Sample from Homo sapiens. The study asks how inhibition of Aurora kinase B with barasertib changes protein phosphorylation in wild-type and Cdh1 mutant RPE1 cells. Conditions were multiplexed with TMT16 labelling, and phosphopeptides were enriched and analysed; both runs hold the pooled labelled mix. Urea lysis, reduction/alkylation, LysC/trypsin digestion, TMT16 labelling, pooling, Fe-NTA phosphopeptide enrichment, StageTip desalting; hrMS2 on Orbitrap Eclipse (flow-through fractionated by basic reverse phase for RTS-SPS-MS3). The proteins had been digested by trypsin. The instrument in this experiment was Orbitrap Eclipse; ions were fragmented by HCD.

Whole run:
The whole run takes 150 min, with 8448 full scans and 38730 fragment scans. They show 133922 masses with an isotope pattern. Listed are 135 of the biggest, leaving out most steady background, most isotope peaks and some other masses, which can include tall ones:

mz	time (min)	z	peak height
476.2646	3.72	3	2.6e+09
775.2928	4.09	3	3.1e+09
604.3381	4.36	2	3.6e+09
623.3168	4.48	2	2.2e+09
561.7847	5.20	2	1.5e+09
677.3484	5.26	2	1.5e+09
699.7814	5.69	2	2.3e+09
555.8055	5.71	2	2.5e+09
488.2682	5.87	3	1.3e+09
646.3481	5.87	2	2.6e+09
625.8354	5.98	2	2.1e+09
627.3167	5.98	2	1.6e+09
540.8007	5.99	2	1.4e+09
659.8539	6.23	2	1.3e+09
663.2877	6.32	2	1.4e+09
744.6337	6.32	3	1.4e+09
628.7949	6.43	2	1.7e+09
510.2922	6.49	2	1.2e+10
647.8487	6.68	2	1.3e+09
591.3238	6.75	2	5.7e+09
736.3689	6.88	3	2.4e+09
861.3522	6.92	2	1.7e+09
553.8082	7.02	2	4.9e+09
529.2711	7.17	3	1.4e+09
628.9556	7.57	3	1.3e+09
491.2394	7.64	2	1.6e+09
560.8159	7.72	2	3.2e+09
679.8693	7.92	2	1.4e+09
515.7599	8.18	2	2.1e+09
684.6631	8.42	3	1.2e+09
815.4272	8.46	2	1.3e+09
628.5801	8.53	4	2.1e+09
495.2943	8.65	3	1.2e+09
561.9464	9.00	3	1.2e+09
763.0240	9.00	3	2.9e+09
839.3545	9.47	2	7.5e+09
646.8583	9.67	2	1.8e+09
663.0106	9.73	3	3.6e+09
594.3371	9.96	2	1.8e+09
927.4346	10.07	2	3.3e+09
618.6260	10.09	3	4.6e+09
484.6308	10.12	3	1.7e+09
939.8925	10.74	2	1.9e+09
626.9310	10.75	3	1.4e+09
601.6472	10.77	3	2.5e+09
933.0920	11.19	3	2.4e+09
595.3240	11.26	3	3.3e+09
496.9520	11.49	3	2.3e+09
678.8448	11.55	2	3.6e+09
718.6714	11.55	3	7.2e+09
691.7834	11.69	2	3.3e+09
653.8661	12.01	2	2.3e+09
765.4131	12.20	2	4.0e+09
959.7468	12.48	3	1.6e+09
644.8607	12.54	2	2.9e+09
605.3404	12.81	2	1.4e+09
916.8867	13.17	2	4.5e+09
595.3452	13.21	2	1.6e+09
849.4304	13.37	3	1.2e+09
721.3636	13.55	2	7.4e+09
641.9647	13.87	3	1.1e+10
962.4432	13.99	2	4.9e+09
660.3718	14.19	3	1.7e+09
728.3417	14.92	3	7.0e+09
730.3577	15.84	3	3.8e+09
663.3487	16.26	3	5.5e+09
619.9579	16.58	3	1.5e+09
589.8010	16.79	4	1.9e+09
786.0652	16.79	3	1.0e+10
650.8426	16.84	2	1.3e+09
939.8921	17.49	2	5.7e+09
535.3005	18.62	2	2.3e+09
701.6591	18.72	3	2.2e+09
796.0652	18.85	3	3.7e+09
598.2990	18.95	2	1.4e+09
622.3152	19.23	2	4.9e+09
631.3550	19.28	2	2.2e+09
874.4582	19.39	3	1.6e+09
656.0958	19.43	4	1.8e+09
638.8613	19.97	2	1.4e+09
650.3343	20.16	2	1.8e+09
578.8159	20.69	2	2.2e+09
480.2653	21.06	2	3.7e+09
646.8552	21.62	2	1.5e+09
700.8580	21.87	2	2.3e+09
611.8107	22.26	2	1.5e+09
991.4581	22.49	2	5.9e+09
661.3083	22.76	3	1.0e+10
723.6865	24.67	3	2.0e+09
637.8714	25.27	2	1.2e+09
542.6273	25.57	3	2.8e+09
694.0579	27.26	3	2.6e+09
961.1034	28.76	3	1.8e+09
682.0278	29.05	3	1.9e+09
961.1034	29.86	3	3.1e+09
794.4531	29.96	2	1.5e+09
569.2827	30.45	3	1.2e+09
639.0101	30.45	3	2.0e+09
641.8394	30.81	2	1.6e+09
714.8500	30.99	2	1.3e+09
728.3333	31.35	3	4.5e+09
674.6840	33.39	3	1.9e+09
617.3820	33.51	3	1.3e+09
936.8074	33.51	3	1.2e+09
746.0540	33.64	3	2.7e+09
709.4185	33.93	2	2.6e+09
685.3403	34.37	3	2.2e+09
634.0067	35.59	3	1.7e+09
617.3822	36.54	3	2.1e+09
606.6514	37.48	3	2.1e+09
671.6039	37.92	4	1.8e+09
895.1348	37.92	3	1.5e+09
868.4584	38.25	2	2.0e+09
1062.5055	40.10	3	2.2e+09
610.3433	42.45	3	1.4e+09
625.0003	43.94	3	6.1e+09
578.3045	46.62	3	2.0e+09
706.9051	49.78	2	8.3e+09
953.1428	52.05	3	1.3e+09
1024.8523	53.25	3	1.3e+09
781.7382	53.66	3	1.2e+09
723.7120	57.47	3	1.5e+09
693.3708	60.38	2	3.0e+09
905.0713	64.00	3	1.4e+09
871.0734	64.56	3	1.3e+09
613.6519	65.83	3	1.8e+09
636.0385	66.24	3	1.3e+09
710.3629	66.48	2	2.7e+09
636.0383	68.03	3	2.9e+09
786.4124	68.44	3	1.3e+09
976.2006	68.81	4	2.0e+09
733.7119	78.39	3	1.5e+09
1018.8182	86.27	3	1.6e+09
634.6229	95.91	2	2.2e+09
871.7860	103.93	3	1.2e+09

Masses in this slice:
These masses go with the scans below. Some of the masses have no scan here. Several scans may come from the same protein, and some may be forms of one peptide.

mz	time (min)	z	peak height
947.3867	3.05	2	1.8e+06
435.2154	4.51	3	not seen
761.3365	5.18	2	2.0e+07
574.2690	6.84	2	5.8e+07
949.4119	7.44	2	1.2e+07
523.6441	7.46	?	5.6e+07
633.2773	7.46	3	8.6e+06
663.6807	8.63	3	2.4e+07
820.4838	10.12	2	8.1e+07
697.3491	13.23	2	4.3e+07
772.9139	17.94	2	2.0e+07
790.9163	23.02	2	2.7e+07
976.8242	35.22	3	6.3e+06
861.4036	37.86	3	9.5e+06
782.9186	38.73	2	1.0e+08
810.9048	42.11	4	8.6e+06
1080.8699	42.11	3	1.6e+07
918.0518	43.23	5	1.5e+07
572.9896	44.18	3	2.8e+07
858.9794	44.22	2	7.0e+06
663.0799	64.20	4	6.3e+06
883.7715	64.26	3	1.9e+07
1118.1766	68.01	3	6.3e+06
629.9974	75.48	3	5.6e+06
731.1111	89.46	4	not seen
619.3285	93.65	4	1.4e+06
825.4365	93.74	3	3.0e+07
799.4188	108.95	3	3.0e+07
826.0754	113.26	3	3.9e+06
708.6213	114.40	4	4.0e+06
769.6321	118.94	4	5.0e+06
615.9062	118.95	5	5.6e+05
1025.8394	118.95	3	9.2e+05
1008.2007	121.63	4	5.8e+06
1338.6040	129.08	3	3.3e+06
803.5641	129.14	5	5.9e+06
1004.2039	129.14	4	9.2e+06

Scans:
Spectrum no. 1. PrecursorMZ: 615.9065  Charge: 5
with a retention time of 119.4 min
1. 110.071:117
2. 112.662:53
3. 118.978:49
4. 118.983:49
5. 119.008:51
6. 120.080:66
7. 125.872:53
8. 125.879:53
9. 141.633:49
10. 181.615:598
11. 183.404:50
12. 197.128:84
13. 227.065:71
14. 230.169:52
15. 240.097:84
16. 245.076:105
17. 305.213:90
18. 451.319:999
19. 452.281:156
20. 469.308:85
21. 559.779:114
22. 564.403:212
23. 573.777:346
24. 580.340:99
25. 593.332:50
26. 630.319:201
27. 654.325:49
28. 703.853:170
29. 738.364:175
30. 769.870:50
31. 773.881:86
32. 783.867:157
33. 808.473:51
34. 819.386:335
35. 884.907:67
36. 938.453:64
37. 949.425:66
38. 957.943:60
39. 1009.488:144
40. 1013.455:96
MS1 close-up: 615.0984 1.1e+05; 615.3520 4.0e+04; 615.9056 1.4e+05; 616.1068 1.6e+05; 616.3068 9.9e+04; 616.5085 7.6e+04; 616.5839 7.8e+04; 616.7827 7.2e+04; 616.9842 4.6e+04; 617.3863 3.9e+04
Top candidate: [+304.2071]-FQQDDAHIFC[+57.0215]AMEQIEDEIK[+304.2071], probability 99%
Fragment ions:
110.07: imm. H
120.08: imm. F
227.07: int. ED-H2O
245.08: int. ED
305.21: cleaved tag
451.32: y1
452.28: b1
564.40: y2
573.78: b7++
580.34: b2
630.32: b8++
703.85: b9++
783.87: b10++
808.47: y4
819.39: b11++
884.91: b12++
938.45: b5
949.43: b13++
1009.49: b6
1013.46: b14++

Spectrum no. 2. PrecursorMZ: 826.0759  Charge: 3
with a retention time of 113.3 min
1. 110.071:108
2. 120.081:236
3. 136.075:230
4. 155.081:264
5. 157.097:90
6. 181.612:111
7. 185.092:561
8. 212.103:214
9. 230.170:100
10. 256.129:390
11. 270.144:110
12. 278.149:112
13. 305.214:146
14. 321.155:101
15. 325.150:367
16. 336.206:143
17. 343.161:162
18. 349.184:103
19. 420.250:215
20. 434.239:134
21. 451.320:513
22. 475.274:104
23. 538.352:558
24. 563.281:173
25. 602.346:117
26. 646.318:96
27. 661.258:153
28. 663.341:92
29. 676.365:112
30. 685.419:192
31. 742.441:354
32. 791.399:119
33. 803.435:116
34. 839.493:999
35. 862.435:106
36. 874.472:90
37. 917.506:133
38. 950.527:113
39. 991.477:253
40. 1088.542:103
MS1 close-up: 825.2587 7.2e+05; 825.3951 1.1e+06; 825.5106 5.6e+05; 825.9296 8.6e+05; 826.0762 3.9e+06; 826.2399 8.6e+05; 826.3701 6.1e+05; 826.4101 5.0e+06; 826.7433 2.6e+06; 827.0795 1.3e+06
Top candidate: [+42.0106]-AAASVT[+79.9663]PPGS[+79.9663]LELLQPGFSK[+304.2071], probability 85%
Fragment ions:
120.08: imm. F
155.08: int. PG
157.10: a2
185.09: b2
256.13: b3
305.21: cleaved tag
325.15: b4-H2O
343.16: b4
420.25: y5++
451.32: y1
475.27: y6-H2O++
538.35: y2
661.26: int. PPGS[+79.9663]LE
685.42: y3
742.44: y4
839.49: y5
950.53: y6-NH3

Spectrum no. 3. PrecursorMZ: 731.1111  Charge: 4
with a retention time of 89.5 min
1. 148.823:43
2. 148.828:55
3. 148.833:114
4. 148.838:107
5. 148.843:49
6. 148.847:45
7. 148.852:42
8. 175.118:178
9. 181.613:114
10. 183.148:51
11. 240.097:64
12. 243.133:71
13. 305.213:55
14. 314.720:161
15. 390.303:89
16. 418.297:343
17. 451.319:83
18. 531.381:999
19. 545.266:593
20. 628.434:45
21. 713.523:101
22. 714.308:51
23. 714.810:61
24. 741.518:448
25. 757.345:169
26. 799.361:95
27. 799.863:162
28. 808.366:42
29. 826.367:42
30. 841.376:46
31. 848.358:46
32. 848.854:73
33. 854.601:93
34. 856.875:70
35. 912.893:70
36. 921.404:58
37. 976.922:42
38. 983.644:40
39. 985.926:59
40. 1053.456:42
Top candidate: [+304.2071]-LLPILEQDGIENSRDS[+79.9663]PDGPTDR, probability 95%
Fragment ions:
175.12: y1
243.13: int. LE
305.21: cleaved tag
390.30: a1
418.30: b1
531.38: b2
545.27: y5
628.43: b3
713.52: a4
714.31: y13-H3PO4++
714.81: y13-H3PO4++ isotope
741.52: b4
757.35: y7
799.36: y15-H3PO4++
799.86: y15-H3PO4++ isotope
826.37: y8-H3PO4
848.36: y15++
848.85: y15++ isotope
854.60: b5
856.88: y16-H3PO4++
983.64: b6

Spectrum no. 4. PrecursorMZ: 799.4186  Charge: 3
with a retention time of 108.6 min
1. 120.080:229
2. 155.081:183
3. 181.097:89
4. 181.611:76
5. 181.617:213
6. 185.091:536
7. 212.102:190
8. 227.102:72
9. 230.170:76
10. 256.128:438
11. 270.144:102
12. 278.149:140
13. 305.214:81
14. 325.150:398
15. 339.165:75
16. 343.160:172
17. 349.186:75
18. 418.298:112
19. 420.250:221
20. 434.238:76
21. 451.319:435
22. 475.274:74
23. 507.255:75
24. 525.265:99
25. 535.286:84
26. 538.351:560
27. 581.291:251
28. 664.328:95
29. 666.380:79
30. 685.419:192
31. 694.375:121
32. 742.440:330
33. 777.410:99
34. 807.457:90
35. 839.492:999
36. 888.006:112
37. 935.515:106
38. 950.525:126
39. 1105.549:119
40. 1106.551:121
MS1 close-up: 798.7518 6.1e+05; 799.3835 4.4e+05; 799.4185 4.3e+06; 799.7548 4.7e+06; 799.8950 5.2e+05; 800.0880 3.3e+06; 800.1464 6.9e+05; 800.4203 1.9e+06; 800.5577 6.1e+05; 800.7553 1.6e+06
Compared with scan 2, the neutral mass is about 79.97 Da lighter. The peaks in common include scan 2's b3, b4, y1, y2, y3, y4, y5 and y5++.
Top candidate: [+42.0106]-AAASVT[+79.9663]PPGSLELLQPGFSK[+304.2071], probability 80%; or [+42.0106]-AAASVTPPGS[+79.9663]LELLQPGFSK[+304.2071], probability 20%
Localization is not certain.
Fragment ions (first sequence):
120.08: imm. F
155.08: int. PG
185.09: b2
256.13: b3
305.21: cleaved tag
325.15: b4-H2O
339.17: int. PPGS
343.16: b4
420.25: y5++
451.32: y1
475.27: y6-H2O++
525.27: b6-H3PO4
538.35: y2
581.29: int. PPGSLE
685.42: y3
742.44: y4
839.49: y5
950.53: y6-NH3
1105.55: b12-H3PO4
1106.55: b12-H3PO4 isotope

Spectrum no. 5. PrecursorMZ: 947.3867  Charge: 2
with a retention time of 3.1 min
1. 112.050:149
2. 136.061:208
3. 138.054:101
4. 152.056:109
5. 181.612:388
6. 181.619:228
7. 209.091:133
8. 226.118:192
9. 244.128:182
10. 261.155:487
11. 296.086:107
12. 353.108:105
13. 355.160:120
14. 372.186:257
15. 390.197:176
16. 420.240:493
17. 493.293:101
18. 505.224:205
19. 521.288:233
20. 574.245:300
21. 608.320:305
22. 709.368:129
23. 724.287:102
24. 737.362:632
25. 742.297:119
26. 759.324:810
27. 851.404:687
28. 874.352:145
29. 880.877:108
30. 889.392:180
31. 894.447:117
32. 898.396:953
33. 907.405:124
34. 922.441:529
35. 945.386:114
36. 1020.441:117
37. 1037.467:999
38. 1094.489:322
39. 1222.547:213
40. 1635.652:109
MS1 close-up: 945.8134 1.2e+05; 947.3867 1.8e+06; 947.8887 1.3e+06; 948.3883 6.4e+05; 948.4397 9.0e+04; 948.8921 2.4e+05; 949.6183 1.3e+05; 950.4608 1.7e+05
Top candidate: not identified

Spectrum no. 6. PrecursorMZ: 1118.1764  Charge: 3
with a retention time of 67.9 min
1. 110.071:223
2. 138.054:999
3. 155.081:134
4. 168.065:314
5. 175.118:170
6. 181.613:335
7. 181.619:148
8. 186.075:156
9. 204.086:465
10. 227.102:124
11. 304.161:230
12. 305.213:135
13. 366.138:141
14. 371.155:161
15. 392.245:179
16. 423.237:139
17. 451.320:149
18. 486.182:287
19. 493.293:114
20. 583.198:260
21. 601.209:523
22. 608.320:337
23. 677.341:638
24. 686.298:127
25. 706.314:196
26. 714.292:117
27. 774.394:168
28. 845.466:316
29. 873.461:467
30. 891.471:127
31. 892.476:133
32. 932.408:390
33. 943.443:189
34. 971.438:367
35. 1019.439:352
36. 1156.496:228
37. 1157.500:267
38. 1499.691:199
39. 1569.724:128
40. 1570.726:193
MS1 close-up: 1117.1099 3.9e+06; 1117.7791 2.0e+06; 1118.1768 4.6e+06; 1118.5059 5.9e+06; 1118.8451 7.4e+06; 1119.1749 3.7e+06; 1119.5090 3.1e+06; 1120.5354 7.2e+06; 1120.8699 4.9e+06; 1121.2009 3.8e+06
Top candidate: [+304.2071]-STDS[+79.9663]PVPGSEDDLVAGATLHSPEWSEER, probability 90%
Fragment ions:
110.07: imm. H
155.08: int. PG
175.12: y1
227.10: int. PE
304.16: y2
305.21: cleaved tag
371.16: int. PGSE
392.25: b1
423.24: int. ATLH
486.18: int. PGSED
493.29: b2
601.21: int. PGSEDD
608.32: b3
677.34: b4-H3PO4
706.31: y5
774.39: b5-H3PO4
873.46: b6-H3PO4
932.41: y7
943.44: a6
971.44: b6
1019.44: y8
1156.50: y9
1157.50: y9 isotope
1569.72: y14
1570.73: y14 isotope

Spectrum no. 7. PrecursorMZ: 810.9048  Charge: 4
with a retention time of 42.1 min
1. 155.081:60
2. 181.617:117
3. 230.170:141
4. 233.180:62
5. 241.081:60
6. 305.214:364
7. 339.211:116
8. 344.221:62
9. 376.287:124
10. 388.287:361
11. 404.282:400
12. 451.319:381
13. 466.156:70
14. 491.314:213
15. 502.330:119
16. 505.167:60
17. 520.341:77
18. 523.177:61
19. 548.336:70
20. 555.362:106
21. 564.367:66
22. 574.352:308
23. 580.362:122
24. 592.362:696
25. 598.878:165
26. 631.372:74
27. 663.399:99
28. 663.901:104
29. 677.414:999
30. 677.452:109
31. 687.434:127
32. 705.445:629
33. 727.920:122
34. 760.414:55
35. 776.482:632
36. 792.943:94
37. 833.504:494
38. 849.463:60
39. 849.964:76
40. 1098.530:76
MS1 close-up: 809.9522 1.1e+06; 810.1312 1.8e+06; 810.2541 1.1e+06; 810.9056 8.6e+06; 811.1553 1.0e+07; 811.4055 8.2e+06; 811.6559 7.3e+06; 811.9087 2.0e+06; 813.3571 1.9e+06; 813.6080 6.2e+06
Top candidate: [+304.2071]-VSTLAGPSS[+79.9663]DDENEEESK[+304.2071]PEK[+304.2071], probability 50%; or [+304.2071]-VSTLAGPS[+79.9663]SDDENEEESK[+304.2071]PEK[+304.2071], probability 50%
Localization is not certain.
Fragment ions (first sequence):
155.08: int. GP
305.21: cleaved tag
339.21: y3++
376.29: a1
404.28: b1
451.32: y1
491.31: b2
502.33: int. SK[+304.2071]-H2O
520.34: int. SK[+304.2071]
555.36: y4++
564.37: a3
574.35: b3-H2O
580.36: y2
592.36: b3
598.88: y5++
663.40: y6++
663.90: y6++ isotope
677.41: y3
677.45: a4
687.43: b4-H2O
705.45: b4
727.92: y7++
776.48: b5
833.50: b6
849.46: y9++
849.96: y9++ isotope

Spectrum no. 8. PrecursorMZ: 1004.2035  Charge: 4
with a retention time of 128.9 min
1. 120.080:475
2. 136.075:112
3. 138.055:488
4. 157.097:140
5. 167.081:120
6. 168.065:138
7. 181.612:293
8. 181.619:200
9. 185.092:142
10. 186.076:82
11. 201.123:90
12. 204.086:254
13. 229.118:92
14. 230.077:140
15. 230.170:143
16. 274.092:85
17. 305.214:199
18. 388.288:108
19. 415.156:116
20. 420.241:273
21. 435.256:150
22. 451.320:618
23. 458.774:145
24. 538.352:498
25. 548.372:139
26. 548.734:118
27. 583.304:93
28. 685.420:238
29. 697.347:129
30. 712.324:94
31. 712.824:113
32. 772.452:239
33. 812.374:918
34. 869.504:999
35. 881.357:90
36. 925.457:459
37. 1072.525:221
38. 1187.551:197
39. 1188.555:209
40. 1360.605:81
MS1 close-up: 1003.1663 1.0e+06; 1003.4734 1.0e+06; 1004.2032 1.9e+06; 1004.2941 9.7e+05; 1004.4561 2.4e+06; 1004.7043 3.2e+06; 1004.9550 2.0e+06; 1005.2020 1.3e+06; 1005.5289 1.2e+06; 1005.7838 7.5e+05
Top candidate: [+304.2071]-DYNDLFDGDDMS[+79.9663]NAGDFLNDNAVEIPSFSK[+304.2071], probability 90%
Fragment ions:
120.08: imm. F
136.08: imm. Y
157.10: int. PS-CO
167.08: int. PS-H2O
185.09: int. PS
201.12: int. DL-CO
229.12: int. DL
230.08: int. ND
305.21: cleaved tag
415.16: int. NDNA
420.24: b1
435.26: y5++
451.32: y1
538.35: y2
583.30: b2
685.42: y3
697.35: b3
772.45: y4
812.37: b4
869.50: y5
925.46: b5
1072.53: b6
1187.55: b7
1188.56: b7 isotope

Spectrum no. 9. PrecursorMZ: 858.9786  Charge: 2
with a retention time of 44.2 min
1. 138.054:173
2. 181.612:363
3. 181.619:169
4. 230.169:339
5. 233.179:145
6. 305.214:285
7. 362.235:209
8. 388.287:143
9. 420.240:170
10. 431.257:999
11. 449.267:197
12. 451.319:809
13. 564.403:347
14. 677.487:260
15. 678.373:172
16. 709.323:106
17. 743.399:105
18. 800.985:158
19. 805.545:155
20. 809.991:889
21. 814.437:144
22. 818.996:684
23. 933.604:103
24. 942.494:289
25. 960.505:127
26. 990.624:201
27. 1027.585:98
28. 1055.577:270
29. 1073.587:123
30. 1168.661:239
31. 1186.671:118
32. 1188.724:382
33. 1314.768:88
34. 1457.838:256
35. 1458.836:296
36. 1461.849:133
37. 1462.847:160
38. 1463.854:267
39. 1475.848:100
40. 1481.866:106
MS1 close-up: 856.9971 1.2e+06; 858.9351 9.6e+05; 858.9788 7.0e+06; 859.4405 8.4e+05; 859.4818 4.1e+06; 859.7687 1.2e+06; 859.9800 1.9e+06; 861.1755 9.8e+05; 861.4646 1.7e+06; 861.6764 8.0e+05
Top candidate: [+304.2071]-GS[+79.9663]PTGGAQLLK[+304.2071], probability 98%
Fragment ions:
305.21: cleaved tag
362.24: b1
431.26: b2-H3PO4
451.32: y1
564.40: y2
677.49: y3
709.32: b4-H2O
743.40: b6-H3PO4
805.55: y4
809.99: prec-H3PO4++
814.44: b7-H3PO4
933.60: y6
942.49: b8-H3PO4
990.62: y7
1055.58: b9-H3PO4
1168.66: b10-H3PO4
1188.72: y9

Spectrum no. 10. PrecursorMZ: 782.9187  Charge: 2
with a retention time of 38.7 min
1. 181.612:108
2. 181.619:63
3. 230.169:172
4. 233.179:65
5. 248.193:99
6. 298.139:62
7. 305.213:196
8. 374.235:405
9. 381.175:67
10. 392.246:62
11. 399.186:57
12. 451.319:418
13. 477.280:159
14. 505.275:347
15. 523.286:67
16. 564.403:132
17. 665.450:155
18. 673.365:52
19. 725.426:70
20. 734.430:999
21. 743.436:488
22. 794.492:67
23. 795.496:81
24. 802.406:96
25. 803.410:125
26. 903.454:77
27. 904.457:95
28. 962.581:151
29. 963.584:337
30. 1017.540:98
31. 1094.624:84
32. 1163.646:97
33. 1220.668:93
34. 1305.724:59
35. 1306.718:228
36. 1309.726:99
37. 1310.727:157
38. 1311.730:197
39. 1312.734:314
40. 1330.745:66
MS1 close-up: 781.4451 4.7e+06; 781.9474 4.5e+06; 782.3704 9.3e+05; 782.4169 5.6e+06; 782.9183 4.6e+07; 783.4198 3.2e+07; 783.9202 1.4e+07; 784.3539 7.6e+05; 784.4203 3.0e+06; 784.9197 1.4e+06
Top candidate: [+304.2071]-S[+79.9663]MPAETIK[+304.2071], probability 99%
Fragment ions:
298.14: int. PAE
305.21: cleaved tag
399.19: int. PAET
451.32: y1
505.28: b2-H3PO4
564.40: y2
665.45: y3
673.37: b4-H3PO4
794.49: y4
802.41: b5-H3PO4
903.45: b6-H3PO4
962.58: y6

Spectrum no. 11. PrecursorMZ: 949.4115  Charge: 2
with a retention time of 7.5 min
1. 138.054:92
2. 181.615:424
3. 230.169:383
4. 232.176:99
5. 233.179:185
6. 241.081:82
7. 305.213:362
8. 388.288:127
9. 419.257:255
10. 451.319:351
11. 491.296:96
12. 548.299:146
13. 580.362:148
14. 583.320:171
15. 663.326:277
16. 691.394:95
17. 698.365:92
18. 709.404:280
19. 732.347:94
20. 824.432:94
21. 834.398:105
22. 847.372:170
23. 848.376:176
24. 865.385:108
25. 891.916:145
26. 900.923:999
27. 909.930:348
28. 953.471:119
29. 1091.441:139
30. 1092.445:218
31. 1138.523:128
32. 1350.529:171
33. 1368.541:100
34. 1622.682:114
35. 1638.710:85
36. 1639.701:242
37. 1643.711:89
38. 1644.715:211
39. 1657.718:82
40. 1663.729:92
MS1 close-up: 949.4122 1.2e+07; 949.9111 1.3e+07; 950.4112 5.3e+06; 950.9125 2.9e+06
Top candidate: [+304.2071]-NEDS[+79.9663]DEDEEK[+304.2071], probability 99%
Fragment ions:
305.21: cleaved tag
419.26: b1
451.32: y1
548.30: b2
580.36: y2
663.33: b3
691.39: y3-H2O
709.40: y3
732.35: b4-H3PO4
824.43: y4
847.37: b5-H3PO4
848.38: b5-H3PO4 isotope
953.47: y5
1091.44: b7-H3PO4
1350.53: y8

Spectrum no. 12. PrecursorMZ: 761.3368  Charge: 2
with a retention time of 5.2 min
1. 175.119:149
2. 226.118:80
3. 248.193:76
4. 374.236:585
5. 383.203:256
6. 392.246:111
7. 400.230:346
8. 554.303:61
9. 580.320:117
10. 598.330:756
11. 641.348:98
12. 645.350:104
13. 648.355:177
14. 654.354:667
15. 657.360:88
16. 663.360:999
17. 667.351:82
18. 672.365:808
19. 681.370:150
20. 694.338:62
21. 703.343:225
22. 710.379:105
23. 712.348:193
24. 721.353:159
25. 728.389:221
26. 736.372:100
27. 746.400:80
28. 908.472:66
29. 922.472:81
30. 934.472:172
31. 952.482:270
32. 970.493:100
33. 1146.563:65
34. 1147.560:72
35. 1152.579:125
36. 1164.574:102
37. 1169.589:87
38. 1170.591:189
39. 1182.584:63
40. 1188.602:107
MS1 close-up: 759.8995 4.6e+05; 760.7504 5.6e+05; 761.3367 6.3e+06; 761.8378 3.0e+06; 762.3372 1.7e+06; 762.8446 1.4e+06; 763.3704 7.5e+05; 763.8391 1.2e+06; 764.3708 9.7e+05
Top candidate: [+304.2071]-S[+79.9663]PTSS[+79.9663]PTPQR, probability 75%; or [+304.2071]-S[+79.9663]PTSSPT[+79.9663]PQR, probability 20%
Localization is not certain.
Fragment ions (first sequence):
175.12: y1
383.20: y3-NH3
400.23: y3
580.32: y5-H2O
598.33: y5
667.35: y6-H3PO4
712.35: prec-H3PO4++
952.48: y9-H3PO4

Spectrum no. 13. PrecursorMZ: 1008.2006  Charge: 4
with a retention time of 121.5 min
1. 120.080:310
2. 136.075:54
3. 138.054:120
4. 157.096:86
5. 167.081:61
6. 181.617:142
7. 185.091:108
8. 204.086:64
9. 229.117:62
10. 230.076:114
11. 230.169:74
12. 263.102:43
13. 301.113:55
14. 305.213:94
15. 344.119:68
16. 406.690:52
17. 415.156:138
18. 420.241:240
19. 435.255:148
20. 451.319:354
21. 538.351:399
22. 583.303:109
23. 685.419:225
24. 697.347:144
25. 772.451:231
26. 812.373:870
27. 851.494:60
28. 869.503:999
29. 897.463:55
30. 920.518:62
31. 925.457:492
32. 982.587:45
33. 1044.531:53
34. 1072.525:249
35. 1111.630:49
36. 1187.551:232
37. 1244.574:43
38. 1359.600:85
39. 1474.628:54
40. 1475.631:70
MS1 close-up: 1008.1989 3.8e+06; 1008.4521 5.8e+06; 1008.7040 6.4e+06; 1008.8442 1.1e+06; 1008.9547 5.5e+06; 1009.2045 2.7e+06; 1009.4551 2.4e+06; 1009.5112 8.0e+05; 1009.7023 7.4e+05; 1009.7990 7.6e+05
Compared with scan 8, the neutral mass is about 15.99 Da heavier. Recurring here: scan 8's b6, b7, y1, y2, y3, y4, y5 and y5++.
Top candidate: [+304.2071]-DYNDLFDGDDM[+15.9949]S[+79.9663]NAGDFLNDNAVEIPSFSK[+304.2071], probability 99%
Fragment ions:
120.08: imm. F
136.08: imm. Y
157.10: int. PS-CO
167.08: int. PS-H2O
185.09: int. PS
229.12: int. DL
230.08: int. ND
263.10: int. FD
301.11: int. DNA
305.21: cleaved tag
344.12: int. NDN
415.16: int. NDNA
420.24: b1
435.26: y5++
451.32: y1
538.35: y2
583.30: b2
685.42: y3
697.35: b3
772.45: y4
812.37: b4
851.49: y5-H2O
869.50: y5
897.46: a5
925.46: b5
982.59: y6
1044.53: a6
1072.53: b6
1111.63: y7
1187.55: b7
1244.57: b8
1359.60: b9
1474.63: b10
1475.63: b10 isotope

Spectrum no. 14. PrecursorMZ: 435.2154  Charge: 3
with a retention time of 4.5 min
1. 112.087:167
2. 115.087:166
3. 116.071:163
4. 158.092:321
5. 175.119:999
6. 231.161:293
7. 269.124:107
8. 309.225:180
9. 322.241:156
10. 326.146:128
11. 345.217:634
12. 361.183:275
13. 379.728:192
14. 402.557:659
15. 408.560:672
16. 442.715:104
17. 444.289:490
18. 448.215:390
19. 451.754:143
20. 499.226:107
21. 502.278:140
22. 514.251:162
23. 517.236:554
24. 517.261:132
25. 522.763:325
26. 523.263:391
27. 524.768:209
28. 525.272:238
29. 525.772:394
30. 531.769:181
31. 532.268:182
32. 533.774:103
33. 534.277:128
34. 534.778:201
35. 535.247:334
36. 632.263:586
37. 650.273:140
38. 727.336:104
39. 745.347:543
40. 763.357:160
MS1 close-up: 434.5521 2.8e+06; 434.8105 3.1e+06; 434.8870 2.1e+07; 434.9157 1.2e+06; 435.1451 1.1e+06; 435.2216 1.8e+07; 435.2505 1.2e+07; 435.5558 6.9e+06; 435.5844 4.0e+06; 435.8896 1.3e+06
Top candidate: [+304.2071]-RLDS[+79.9663]SGER, probability 98%
Fragment ions:
112.09: imm. R-NH3
158.09: y1-NH3
175.12: y1
231.16: b1++
345.22: b3++
361.18: y3
379.73: b4-H3PO4++
402.56: prec-H3PO4+++
448.22: y4
451.75: b6-H3PO4++
517.24: y5-H3PO4
632.26: y6-H3PO4
745.35: y7-H3PO4

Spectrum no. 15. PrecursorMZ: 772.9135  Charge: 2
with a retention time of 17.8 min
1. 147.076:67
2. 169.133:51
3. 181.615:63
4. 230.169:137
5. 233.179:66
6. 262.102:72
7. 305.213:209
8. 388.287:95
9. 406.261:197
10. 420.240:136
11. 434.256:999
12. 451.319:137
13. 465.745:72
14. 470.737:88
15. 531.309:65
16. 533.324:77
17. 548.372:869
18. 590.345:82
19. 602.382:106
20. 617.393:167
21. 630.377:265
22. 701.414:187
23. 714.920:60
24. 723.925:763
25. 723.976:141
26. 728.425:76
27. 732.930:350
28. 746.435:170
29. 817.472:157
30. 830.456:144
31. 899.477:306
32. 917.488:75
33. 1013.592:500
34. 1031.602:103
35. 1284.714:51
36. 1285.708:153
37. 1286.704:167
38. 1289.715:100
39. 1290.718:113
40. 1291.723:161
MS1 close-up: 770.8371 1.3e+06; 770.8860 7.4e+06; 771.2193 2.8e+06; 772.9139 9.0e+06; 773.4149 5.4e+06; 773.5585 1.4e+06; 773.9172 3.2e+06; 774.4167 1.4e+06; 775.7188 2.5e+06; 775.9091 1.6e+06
Top candidate: [+304.2071]-EPVAES[+79.9663]PK[+304.2071], probability 99%
Fragment ions:
305.21: cleaved tag
406.26: a1
434.26: b1
451.32: y1
531.31: b2
548.37: y2
602.38: a3
617.39: y3-H3PO4
630.38: b3
701.41: b4
723.93: prec-H3PO4++
746.44: y4-H3PO4
817.47: y5-H3PO4
830.46: b5
899.48: b6-H3PO4
1013.59: y7-H3PO4

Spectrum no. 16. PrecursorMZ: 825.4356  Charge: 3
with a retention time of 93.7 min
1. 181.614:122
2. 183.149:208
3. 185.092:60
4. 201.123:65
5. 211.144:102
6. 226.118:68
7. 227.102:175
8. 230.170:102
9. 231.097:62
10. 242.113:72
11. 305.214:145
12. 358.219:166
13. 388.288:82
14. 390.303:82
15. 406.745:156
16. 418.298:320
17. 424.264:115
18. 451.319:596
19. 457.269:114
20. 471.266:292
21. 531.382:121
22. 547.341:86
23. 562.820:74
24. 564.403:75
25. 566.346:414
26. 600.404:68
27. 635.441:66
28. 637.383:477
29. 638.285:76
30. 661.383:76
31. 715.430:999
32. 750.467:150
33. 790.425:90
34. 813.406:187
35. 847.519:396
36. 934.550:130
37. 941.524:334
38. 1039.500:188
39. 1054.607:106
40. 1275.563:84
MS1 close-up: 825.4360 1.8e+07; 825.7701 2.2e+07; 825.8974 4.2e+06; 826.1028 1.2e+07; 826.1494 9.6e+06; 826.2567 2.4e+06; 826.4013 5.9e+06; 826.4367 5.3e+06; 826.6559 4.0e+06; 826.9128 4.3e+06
Top candidate: [+304.2071]-LLS[+79.9663]DPELSATESPLADK[+304.2071], probability 99%
Fragment ions:
183.15: int. PL-CO
185.09: int. SP
201.12: int. LS
211.14: int. PL
227.10: int. PE
231.10: int. TE
305.21: cleaved tag
390.30: a1
418.30: b1
424.26: y5++
451.32: y1
531.38: b2
566.35: y2
600.40: b3-H3PO4
637.38: y3
715.43: b4-H3PO4
750.47: y4
813.41: b4
847.52: y5
934.55: y6
941.52: b6-H3PO4
1039.50: b6
1054.61: b7-H3PO4

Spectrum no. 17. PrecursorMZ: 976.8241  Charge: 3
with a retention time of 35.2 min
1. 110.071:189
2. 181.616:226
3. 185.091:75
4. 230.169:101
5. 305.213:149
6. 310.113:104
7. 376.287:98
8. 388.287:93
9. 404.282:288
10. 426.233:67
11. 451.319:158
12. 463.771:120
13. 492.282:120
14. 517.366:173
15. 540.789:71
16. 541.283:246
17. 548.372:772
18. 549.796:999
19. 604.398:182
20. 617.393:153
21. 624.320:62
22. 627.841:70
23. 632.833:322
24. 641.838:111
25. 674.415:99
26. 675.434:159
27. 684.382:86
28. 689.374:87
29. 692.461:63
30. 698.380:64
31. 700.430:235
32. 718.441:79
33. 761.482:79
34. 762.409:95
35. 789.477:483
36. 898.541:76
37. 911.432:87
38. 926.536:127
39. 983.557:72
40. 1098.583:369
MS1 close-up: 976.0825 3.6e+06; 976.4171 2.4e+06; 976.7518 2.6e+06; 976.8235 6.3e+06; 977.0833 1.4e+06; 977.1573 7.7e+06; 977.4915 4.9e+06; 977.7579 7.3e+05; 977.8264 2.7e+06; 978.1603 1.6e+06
Top candidate: [+304.2071]-VLSANHGDPSIQTSGSEQTS[+79.9663]PK[+304.2071], probability 98%
Fragment ions:
110.07: imm. H
185.09: int. PS
305.21: cleaved tag
310.11: int. HGD
376.29: a1
404.28: b1
426.23: int. PSIQ
451.32: y1
463.77: b6++
492.28: b7++
517.37: b2
540.79: b8-H2O++
541.28: b8-NH3++
548.37: y2
549.80: b8++
604.40: b3
617.39: y3-H3PO4
632.83: b10-H2O++
641.84: b10++
675.43: b4
689.37: b11-H2O++
698.38: b11++
718.44: y4-H3PO4
761.48: a5
762.41: b12++
789.48: b5
898.54: a6
926.54: b6
983.56: b7
1098.58: b8

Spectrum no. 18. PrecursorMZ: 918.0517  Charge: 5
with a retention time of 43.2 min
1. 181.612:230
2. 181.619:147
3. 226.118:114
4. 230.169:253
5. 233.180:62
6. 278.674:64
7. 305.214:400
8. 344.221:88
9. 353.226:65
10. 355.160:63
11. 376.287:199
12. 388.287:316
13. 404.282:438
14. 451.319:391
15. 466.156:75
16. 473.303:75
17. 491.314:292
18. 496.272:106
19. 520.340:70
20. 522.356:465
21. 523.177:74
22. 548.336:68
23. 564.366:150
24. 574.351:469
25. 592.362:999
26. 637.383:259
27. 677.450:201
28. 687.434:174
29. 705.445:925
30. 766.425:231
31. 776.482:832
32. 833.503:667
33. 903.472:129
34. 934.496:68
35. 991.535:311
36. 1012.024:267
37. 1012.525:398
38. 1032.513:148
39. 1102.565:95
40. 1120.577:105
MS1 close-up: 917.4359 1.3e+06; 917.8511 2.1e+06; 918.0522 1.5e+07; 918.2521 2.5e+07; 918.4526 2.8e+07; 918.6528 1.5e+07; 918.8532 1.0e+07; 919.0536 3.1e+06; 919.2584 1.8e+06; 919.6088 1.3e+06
Top candidate: [+304.2071]-VSTLAGPS[+79.9663]SDDENEEESK[+304.2071]PEK[+304.2071]EDEPQEDAK[+304.2071], probability 35%; or [+304.2071]-VSTLAGPSS[+79.9663]DDENEEESK[+304.2071]PEK[+304.2071]EDEPQEDAK[+304.2071], probability 35%; or [+304.2071]-VSTLAGPSSDDENEEES[+79.9663]K[+304.2071]PEK[+304.2071]EDEPQEDAK[+304.2071], probability 20%
Localization is not certain.
Fragment ions (first sequence):
226.12: int. PQ
305.21: cleaved tag
355.16: int. EPQ
376.29: a1
404.28: b1
451.32: y1
473.30: b2-H2O
491.31: b2
496.27: y6++
520.34: int. SK[+304.2071]
522.36: y2
564.37: a3
574.35: b3-H2O
592.36: b3
637.38: y3
677.45: a4
687.43: b4-H2O
705.45: b4
766.43: y4
776.48: b5
833.50: b6
903.47: int. PEK[+304.2071]ED
991.54: y6
1012.02: y12++
1012.53: y12++ isotope
1032.51: int. PEK[+304.2071]EDE
1102.57: y7-H2O
1120.58: y7

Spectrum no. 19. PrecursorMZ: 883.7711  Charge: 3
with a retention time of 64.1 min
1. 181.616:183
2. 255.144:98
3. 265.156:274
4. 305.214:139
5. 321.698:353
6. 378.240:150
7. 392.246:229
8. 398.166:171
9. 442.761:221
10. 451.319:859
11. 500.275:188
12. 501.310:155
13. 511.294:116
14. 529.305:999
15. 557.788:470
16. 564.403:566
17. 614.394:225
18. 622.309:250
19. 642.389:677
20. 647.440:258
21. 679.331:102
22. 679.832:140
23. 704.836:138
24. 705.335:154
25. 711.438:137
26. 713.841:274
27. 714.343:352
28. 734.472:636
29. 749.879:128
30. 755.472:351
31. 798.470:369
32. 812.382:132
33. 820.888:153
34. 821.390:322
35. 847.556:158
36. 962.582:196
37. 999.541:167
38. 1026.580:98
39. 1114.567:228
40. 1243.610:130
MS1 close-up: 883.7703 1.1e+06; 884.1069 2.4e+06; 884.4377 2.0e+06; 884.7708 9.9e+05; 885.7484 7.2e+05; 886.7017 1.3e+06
Top candidate: [+304.2071]-SHILEDDENS[+79.9663]VDISM[+15.9949]LK[+304.2071], probability 99%
Fragment ions:
265.16: b2++
305.21: cleaved tag
321.70: b3++
378.24: b4++
392.25: b1
442.76: b5++
451.32: y1
500.28: b6++
501.31: a2
511.29: b2-H2O
529.31: b2
557.79: b7++
564.40: y2
614.39: a3
622.31: b8++
642.39: b3
647.44: y3-CH4SO
679.33: b9++
679.83: b9++ isotope
711.44: y3
713.84: b10-H3PO4++
714.34: b10-H3PO4++ isotope
734.47: y4-CH4SO
755.47: b4
798.47: y4
820.89: b12-H3PO4++
847.56: y5-CH4SO
962.58: y6-CH4SO
999.54: b6
1026.58: y6
1114.57: b7
1243.61: b8

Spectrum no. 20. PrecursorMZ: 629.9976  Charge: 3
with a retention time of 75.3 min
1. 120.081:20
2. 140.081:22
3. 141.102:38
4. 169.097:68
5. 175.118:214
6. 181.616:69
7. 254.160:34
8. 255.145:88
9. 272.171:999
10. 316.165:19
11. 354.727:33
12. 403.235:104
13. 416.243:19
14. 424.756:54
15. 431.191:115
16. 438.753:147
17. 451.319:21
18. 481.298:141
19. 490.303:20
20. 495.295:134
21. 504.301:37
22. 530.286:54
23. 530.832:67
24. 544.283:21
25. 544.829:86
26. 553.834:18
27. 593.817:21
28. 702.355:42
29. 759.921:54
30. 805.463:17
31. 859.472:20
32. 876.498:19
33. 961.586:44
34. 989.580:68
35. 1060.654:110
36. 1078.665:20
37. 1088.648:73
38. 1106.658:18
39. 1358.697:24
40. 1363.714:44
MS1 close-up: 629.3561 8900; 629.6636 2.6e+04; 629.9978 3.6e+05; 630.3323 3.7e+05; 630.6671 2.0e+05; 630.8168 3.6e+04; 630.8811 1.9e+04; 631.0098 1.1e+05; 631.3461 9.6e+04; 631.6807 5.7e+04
Top candidate: [+304.2071]-RQFS[+79.9663]ALVPAFDPR, probability 99%
Fragment ions:
120.08: imm. F
141.10: int. PA-CO
169.10: int. PA
175.12: y1
254.16: y2-H2O
255.15: y2-NH3
272.17: y2
316.17: int. PAF
403.24: b4-H3PO4++
431.19: int. PAFD
438.75: b5-H3PO4++
495.30: b6-H3PO4++
544.28: b6++
544.83: b7-H3PO4++
593.82: b7++
702.36: y6
759.92: b11-H3PO4++
805.46: b4-H3PO4
876.50: b5-H3PO4
989.58: b6-H3PO4
1088.65: b7-H3PO4

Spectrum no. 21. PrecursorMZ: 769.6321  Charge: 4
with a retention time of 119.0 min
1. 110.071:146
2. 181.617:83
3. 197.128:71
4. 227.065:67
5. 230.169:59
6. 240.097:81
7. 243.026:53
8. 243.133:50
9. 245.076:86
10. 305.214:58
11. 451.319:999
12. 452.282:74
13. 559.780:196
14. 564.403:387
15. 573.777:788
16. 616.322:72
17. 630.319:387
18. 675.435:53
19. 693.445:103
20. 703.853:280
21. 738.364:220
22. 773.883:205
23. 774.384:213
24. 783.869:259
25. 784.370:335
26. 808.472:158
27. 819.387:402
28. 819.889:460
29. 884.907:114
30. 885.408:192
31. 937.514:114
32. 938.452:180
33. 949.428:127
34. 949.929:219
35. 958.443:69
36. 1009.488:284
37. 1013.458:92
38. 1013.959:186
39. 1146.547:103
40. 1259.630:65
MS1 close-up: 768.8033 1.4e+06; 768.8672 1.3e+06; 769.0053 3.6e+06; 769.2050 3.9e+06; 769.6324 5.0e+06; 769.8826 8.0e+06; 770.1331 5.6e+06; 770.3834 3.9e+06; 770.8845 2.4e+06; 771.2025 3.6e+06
The same neutral mass as scan 1, in a different charge state and at about the same time. Shared peaks include that scan's b10++, b11++, b12++, b13++, b14++, y1, y2 and y4.
Top candidate: [+304.2071]-FQQDDAHIFC[+57.0215]AMEQIEDEIK[+304.2071], probability 99%
Fragment ions:
110.07: imm. H
227.07: int. ED-H2O
243.13: int. IE
245.08: int. ED
305.21: cleaved tag
451.32: y1
452.28: b1
564.40: y2
573.78: b7++
630.32: b8++
675.44: y3-H2O
693.45: y3
703.85: b9++
783.87: b10++
784.37: b10++ isotope
808.47: y4
819.39: b11++
819.89: b11++ isotope
884.91: b12++
885.41: b12++ isotope
937.51: y5
938.45: b5
949.43: b13++
949.93: b13++ isotope
1009.49: b6
1013.46: b14++
1013.96: b14++ isotope
1146.55: b7
1259.63: b8

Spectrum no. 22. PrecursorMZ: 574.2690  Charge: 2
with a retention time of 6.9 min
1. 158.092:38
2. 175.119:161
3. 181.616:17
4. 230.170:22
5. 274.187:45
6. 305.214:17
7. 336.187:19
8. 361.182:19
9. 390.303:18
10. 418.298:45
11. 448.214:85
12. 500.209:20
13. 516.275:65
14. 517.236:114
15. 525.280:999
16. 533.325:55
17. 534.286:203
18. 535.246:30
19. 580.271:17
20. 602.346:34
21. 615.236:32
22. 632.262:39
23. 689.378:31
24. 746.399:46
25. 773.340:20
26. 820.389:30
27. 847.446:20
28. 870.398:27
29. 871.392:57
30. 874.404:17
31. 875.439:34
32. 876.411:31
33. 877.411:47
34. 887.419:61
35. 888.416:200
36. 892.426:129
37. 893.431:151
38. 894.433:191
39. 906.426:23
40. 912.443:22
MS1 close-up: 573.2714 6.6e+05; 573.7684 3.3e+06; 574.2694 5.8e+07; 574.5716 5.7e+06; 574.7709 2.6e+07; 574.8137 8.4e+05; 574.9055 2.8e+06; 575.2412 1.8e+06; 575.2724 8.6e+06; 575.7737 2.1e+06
Compared with scan 14, the neutral mass is about 156.10 Da lighter. Shared peaks include scan 14's y1, y3 and y4.
Top candidate: [+304.2071]-LDS[+79.9663]SGER, probability 98%
Fragment ions:
158.09: y1-NH3
175.12: y1
305.21: cleaved tag
361.18: y3
390.30: a1
418.30: b1
448.21: y4
517.24: y5-H3PO4
525.28: prec-H3PO4++
533.33: b2
602.35: b3-H3PO4
632.26: y6-H3PO4
689.38: b4-H3PO4
746.40: b5-H3PO4
875.44: b6-H3PO4

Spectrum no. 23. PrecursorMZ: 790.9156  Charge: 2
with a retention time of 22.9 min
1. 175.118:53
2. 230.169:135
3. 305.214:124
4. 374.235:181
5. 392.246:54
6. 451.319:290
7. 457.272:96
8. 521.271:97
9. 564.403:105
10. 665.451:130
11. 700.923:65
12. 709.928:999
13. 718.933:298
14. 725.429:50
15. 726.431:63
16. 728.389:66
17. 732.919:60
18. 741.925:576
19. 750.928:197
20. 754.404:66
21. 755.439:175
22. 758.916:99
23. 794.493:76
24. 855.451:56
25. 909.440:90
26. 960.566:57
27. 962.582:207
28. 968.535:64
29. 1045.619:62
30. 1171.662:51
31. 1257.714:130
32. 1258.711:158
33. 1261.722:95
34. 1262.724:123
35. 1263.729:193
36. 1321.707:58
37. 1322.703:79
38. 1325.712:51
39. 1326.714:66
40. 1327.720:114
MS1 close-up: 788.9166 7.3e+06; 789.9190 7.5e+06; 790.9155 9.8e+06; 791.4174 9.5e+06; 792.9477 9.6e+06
Against scan 10, the neutral mass is about 15.99 Da heavier. Recurring here: scan 10's y1, y2, y3, y4 and y6.
Top candidate: [+304.2071]-S[+79.9663]M[+15.9949]PAETIK[+304.2071], probability 99%
Fragment ions:
305.21: cleaved tag
451.32: y1
521.27: b2-H3PO4
564.40: y2
665.45: y3
741.93: prec-H3PO4++
758.92: prec-CH4SO++
794.49: y4
962.58: y6
1045.62: y7-CH4SO

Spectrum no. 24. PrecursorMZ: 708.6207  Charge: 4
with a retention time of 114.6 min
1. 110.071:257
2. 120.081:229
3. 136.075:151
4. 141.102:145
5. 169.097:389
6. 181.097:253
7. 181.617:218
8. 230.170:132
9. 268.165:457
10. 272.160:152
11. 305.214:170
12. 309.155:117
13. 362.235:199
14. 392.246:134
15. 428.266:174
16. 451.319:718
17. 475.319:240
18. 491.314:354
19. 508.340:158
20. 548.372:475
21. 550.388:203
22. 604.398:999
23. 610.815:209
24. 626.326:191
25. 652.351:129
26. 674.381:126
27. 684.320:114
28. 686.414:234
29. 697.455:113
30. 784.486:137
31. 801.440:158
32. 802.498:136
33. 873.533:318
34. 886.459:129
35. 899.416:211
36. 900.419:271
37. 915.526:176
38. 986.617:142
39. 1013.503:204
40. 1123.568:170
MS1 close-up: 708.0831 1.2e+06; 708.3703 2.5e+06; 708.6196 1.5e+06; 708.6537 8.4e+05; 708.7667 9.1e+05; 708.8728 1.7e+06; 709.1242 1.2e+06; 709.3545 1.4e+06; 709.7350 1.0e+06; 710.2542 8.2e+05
Top candidate: [+304.2071]-SVLPTAIPAVLPAAS[+79.9663]PC[+57.0215]SS[+79.9663]PK[+304.2071], probability 55%; or [+304.2071]-SVLPTAIPAVLPAAS[+79.9663]PC[+57.0215]S[+79.9663]SPK[+304.2071], probability 20%; or [+304.2071]-SVLPTAIPAVLPAASPC[+57.0215]S[+79.9663]S[+79.9663]PK[+304.2071], probability 15%
Localization is not certain.
Fragment ions (first sequence):
268.17: int. PAV
305.21: cleaved tag
392.25: b1
451.32: y1
491.31: b2
548.37: y2
604.40: b3
610.82: y20++++
684.32: y10-H3PO4++
784.49: b5-H2O
802.50: b5
873.53: b6
986.62: b7

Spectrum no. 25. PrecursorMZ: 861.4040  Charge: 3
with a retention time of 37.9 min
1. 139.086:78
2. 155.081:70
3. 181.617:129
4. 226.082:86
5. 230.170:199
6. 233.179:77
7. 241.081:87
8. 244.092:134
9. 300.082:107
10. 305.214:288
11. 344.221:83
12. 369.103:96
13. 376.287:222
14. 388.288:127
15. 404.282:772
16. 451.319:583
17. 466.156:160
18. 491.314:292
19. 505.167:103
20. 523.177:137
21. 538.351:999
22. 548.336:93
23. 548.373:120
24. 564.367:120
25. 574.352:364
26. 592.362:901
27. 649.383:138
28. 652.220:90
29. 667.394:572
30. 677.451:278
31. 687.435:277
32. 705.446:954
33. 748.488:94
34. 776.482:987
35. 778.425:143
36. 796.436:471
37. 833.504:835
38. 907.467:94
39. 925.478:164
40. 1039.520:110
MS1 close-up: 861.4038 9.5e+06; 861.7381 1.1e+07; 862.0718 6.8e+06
Top candidate: [+304.2071]-VSTLAGPS[+79.9663]SDDENEEESK[+304.2071], probability 50%; or [+304.2071]-VSTLAGPSS[+79.9663]DDENEEESK[+304.2071], probability 45%
Localization is not certain.
Fragment ions (first sequence):
155.08: int. GP
226.08: int. EN-H2O
244.09: int. EN
305.21: cleaved tag
376.29: a1
404.28: b1
451.32: y1
491.31: b2
538.35: y2
564.37: a3
574.35: b3-H2O
592.36: b3
649.38: y3-H2O
667.39: y3
677.45: a4
687.44: b4-H2O
705.45: b4
748.49: a5
776.48: b5
778.43: y4-H2O
796.44: y4
833.50: b6
907.47: y5-H2O
925.48: y5
1039.52: y6

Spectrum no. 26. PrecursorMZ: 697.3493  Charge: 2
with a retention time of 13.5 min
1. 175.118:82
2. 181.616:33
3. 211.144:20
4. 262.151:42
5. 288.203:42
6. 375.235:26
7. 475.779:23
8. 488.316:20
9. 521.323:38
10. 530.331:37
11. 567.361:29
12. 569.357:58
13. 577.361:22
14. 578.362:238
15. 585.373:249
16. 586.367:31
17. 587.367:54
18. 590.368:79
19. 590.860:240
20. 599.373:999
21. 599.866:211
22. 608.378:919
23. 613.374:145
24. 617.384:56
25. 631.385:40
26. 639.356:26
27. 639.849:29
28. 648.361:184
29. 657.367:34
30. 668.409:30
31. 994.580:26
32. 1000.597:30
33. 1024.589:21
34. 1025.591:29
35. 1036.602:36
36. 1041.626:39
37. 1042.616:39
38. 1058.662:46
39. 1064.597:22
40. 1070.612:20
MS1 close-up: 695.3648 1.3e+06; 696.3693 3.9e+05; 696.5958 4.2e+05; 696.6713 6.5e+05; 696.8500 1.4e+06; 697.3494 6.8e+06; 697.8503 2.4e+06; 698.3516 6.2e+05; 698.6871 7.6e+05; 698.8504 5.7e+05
Top candidate: no peptide assigned

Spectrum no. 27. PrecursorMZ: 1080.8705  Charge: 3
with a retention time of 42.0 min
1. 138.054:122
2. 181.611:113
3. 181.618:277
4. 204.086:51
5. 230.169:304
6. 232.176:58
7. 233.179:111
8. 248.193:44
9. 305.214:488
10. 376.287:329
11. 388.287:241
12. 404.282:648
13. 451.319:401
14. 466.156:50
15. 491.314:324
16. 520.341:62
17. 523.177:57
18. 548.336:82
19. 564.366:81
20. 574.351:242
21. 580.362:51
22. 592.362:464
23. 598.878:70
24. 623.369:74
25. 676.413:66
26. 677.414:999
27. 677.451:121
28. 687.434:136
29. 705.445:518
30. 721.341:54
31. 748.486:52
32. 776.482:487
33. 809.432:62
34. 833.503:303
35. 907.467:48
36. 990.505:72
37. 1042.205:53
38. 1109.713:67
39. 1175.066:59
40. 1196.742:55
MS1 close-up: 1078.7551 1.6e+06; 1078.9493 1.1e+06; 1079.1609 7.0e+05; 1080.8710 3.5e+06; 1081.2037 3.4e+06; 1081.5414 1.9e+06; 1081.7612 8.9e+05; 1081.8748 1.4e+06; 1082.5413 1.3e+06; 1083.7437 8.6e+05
Top candidate: [+304.2071]-VSTLAGPS[+79.9663]SDDENEEESK[+304.2071]PEK[+304.2071], probability 55%; or [+304.2071]-VSTLAGPSS[+79.9663]DDENEEESK[+304.2071]PEK[+304.2071], probability 45%
Localization is not certain.
Fragment ions (first sequence):
305.21: cleaved tag
376.29: a1
404.28: b1
451.32: y1
491.31: b2
520.34: int. SK[+304.2071]
564.37: a3
574.35: b3-H2O
580.36: y2
592.36: b3
598.88: y5++
677.41: y3
677.45: a4
687.43: b4-H2O
705.45: b4
748.49: a5
776.48: b5
833.50: b6
1109.71: y4
1196.74: y5

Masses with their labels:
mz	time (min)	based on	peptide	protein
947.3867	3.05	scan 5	unassigned	-
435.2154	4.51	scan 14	[+304.2071]-RLDS[+79.9663]SGER	HECTD1
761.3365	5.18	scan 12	[+304.2071]-S[+79.9663]PTSS[+79.9663]PTPQR (site uncertain)	DNM1
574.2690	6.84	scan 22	[+304.2071]-LDS[+79.9663]SGER	HECTD1
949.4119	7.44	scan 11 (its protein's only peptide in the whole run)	[+304.2071]-NEDS[+79.9663]DEDEEK[+304.2071]	CSTF3 (rests on one peptide)
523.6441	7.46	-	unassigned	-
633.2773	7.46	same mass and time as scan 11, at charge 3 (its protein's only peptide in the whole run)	[+304.2071]-NEDS[+79.9663]DEDEEK[+304.2071]	CSTF3 (rests on one peptide)
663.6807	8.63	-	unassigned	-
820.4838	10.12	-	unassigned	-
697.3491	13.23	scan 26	unassigned	-
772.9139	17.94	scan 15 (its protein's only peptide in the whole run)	[+304.2071]-EPVAES[+79.9663]PK[+304.2071]	LENG8 (rests on one peptide)
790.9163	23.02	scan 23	[+304.2071]-S[+79.9663]M[+15.9949]PAETIK[+304.2071]	BICC1
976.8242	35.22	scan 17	[+304.2071]-VLSANHGDPSIQTSGSEQTS[+79.9663]PK[+304.2071]	BICC1
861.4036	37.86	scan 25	[+304.2071]-VSTLAGPS[+79.9663]SDDENEEESK[+304.2071] (site uncertain)	HECTD1
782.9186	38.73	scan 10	[+304.2071]-S[+79.9663]MPAETIK[+304.2071]	BICC1
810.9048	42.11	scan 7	[+304.2071]-VSTLAGPSS[+79.9663]DDENEEESK[+304.2071]PEK[+304.2071] (site uncertain)	HECTD1
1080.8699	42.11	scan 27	[+304.2071]-VSTLAGPS[+79.9663]SDDENEEESK[+304.2071]PEK[+304.2071] (site uncertain)	HECTD1
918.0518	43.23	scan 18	[+304.2071]-VSTLAGPS[+79.9663]SDDENEEESK[+304.2071]PEK[+304.2071]EDEPQEDAK[+304.2071] (site uncertain)	HECTD1
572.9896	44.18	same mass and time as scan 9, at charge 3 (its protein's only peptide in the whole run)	[+304.2071]-GS[+79.9663]PTGGAQLLK[+304.2071]	RRP1B (rests on one peptide)
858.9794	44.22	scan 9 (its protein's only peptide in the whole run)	[+304.2071]-GS[+79.9663]PTGGAQLLK[+304.2071]	RRP1B (rests on one peptide)
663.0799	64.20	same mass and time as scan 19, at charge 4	[+304.2071]-SHILEDDENS[+79.9663]VDISM[+15.9949]LK[+304.2071]	WDHD1
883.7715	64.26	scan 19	[+304.2071]-SHILEDDENS[+79.9663]VDISM[+15.9949]LK[+304.2071]	WDHD1
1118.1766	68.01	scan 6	[+304.2071]-STDS[+79.9663]PVPGSEDDLVAGATLHSPEWSEER	BICC1
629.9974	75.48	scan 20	[+304.2071]-RQFS[+79.9663]ALVPAFDPR	HECTD1
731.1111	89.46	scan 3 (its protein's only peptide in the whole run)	[+304.2071]-LLPILEQDGIENSRDS[+79.9663]PDGPTDR	LRSAM1 (rests on one peptide)
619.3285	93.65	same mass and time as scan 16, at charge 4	[+304.2071]-LLS[+79.9663]DPELSATESPLADK[+304.2071]	BICC1
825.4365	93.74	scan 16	[+304.2071]-LLS[+79.9663]DPELSATESPLADK[+304.2071]	BICC1
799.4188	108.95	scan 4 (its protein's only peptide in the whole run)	[+42.0106]-AAASVT[+79.9663]PPGSLELLQPGFSK[+304.2071] (site uncertain)	TRAF2 (rests on one peptide)
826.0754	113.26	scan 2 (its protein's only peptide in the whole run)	[+42.0106]-AAASVT[+79.9663]PPGS[+79.9663]LELLQPGFSK[+304.2071]	TRAF2 (rests on one peptide)
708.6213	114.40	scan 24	[+304.2071]-SVLPTAIPAVLPAAS[+79.9663]PC[+57.0215]SS[+79.9663]PK[+304.2071] (site uncertain)	PRKD3
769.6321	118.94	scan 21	[+304.2071]-FQQDDAHIFC[+57.0215]AMEQIEDEIK[+304.2071]	TARS1
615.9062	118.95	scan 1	[+304.2071]-FQQDDAHIFC[+57.0215]AMEQIEDEIK[+304.2071]	TARS1
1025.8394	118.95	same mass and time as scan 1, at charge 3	[+304.2071]-FQQDDAHIFC[+57.0215]AMEQIEDEIK[+304.2071]	TARS1
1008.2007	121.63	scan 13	[+304.2071]-DYNDLFDGDDM[+15.9949]S[+79.9663]NAGDFLNDNAVEIPSFSK[+304.2071]	WDHD1
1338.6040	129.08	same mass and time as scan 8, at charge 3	[+304.2071]-DYNDLFDGDDMS[+79.9663]NAGDFLNDNAVEIPSFSK[+304.2071]	WDHD1
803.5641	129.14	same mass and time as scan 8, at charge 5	[+304.2071]-DYNDLFDGDDMS[+79.9663]NAGDFLNDNAVEIPSFSK[+304.2071]	WDHD1
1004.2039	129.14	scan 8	[+304.2071]-DYNDLFDGDDMS[+79.9663]NAGDFLNDNAVEIPSFSK[+304.2071]	WDHD1

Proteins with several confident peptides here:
- Scans 6, 10, 16, 17 and 23: 4 peptides of Protein bicaudal C homolog 1 (BICC1, Q9H694). These scans cover residues 23-50, 593-614, 677-693 and 766-773 of its 974 residues.
- Scans 7, 14, 18, 20, 22, 25 and 27: 6 peptides of E3 ubiquitin-protein ligase HECTD1 (HECTD1, Q9ULT8). These scans cover residues 354-361, 624-653 and 1769-1781 of its 2610 residues.
- Scans 8, 13 and 19: 2 peptides of WD repeat and HMG-box DNA-binding protein 1 (WDHD1, O75717). These scans cover residues 322-351 and 374-390 of its 1129 residues.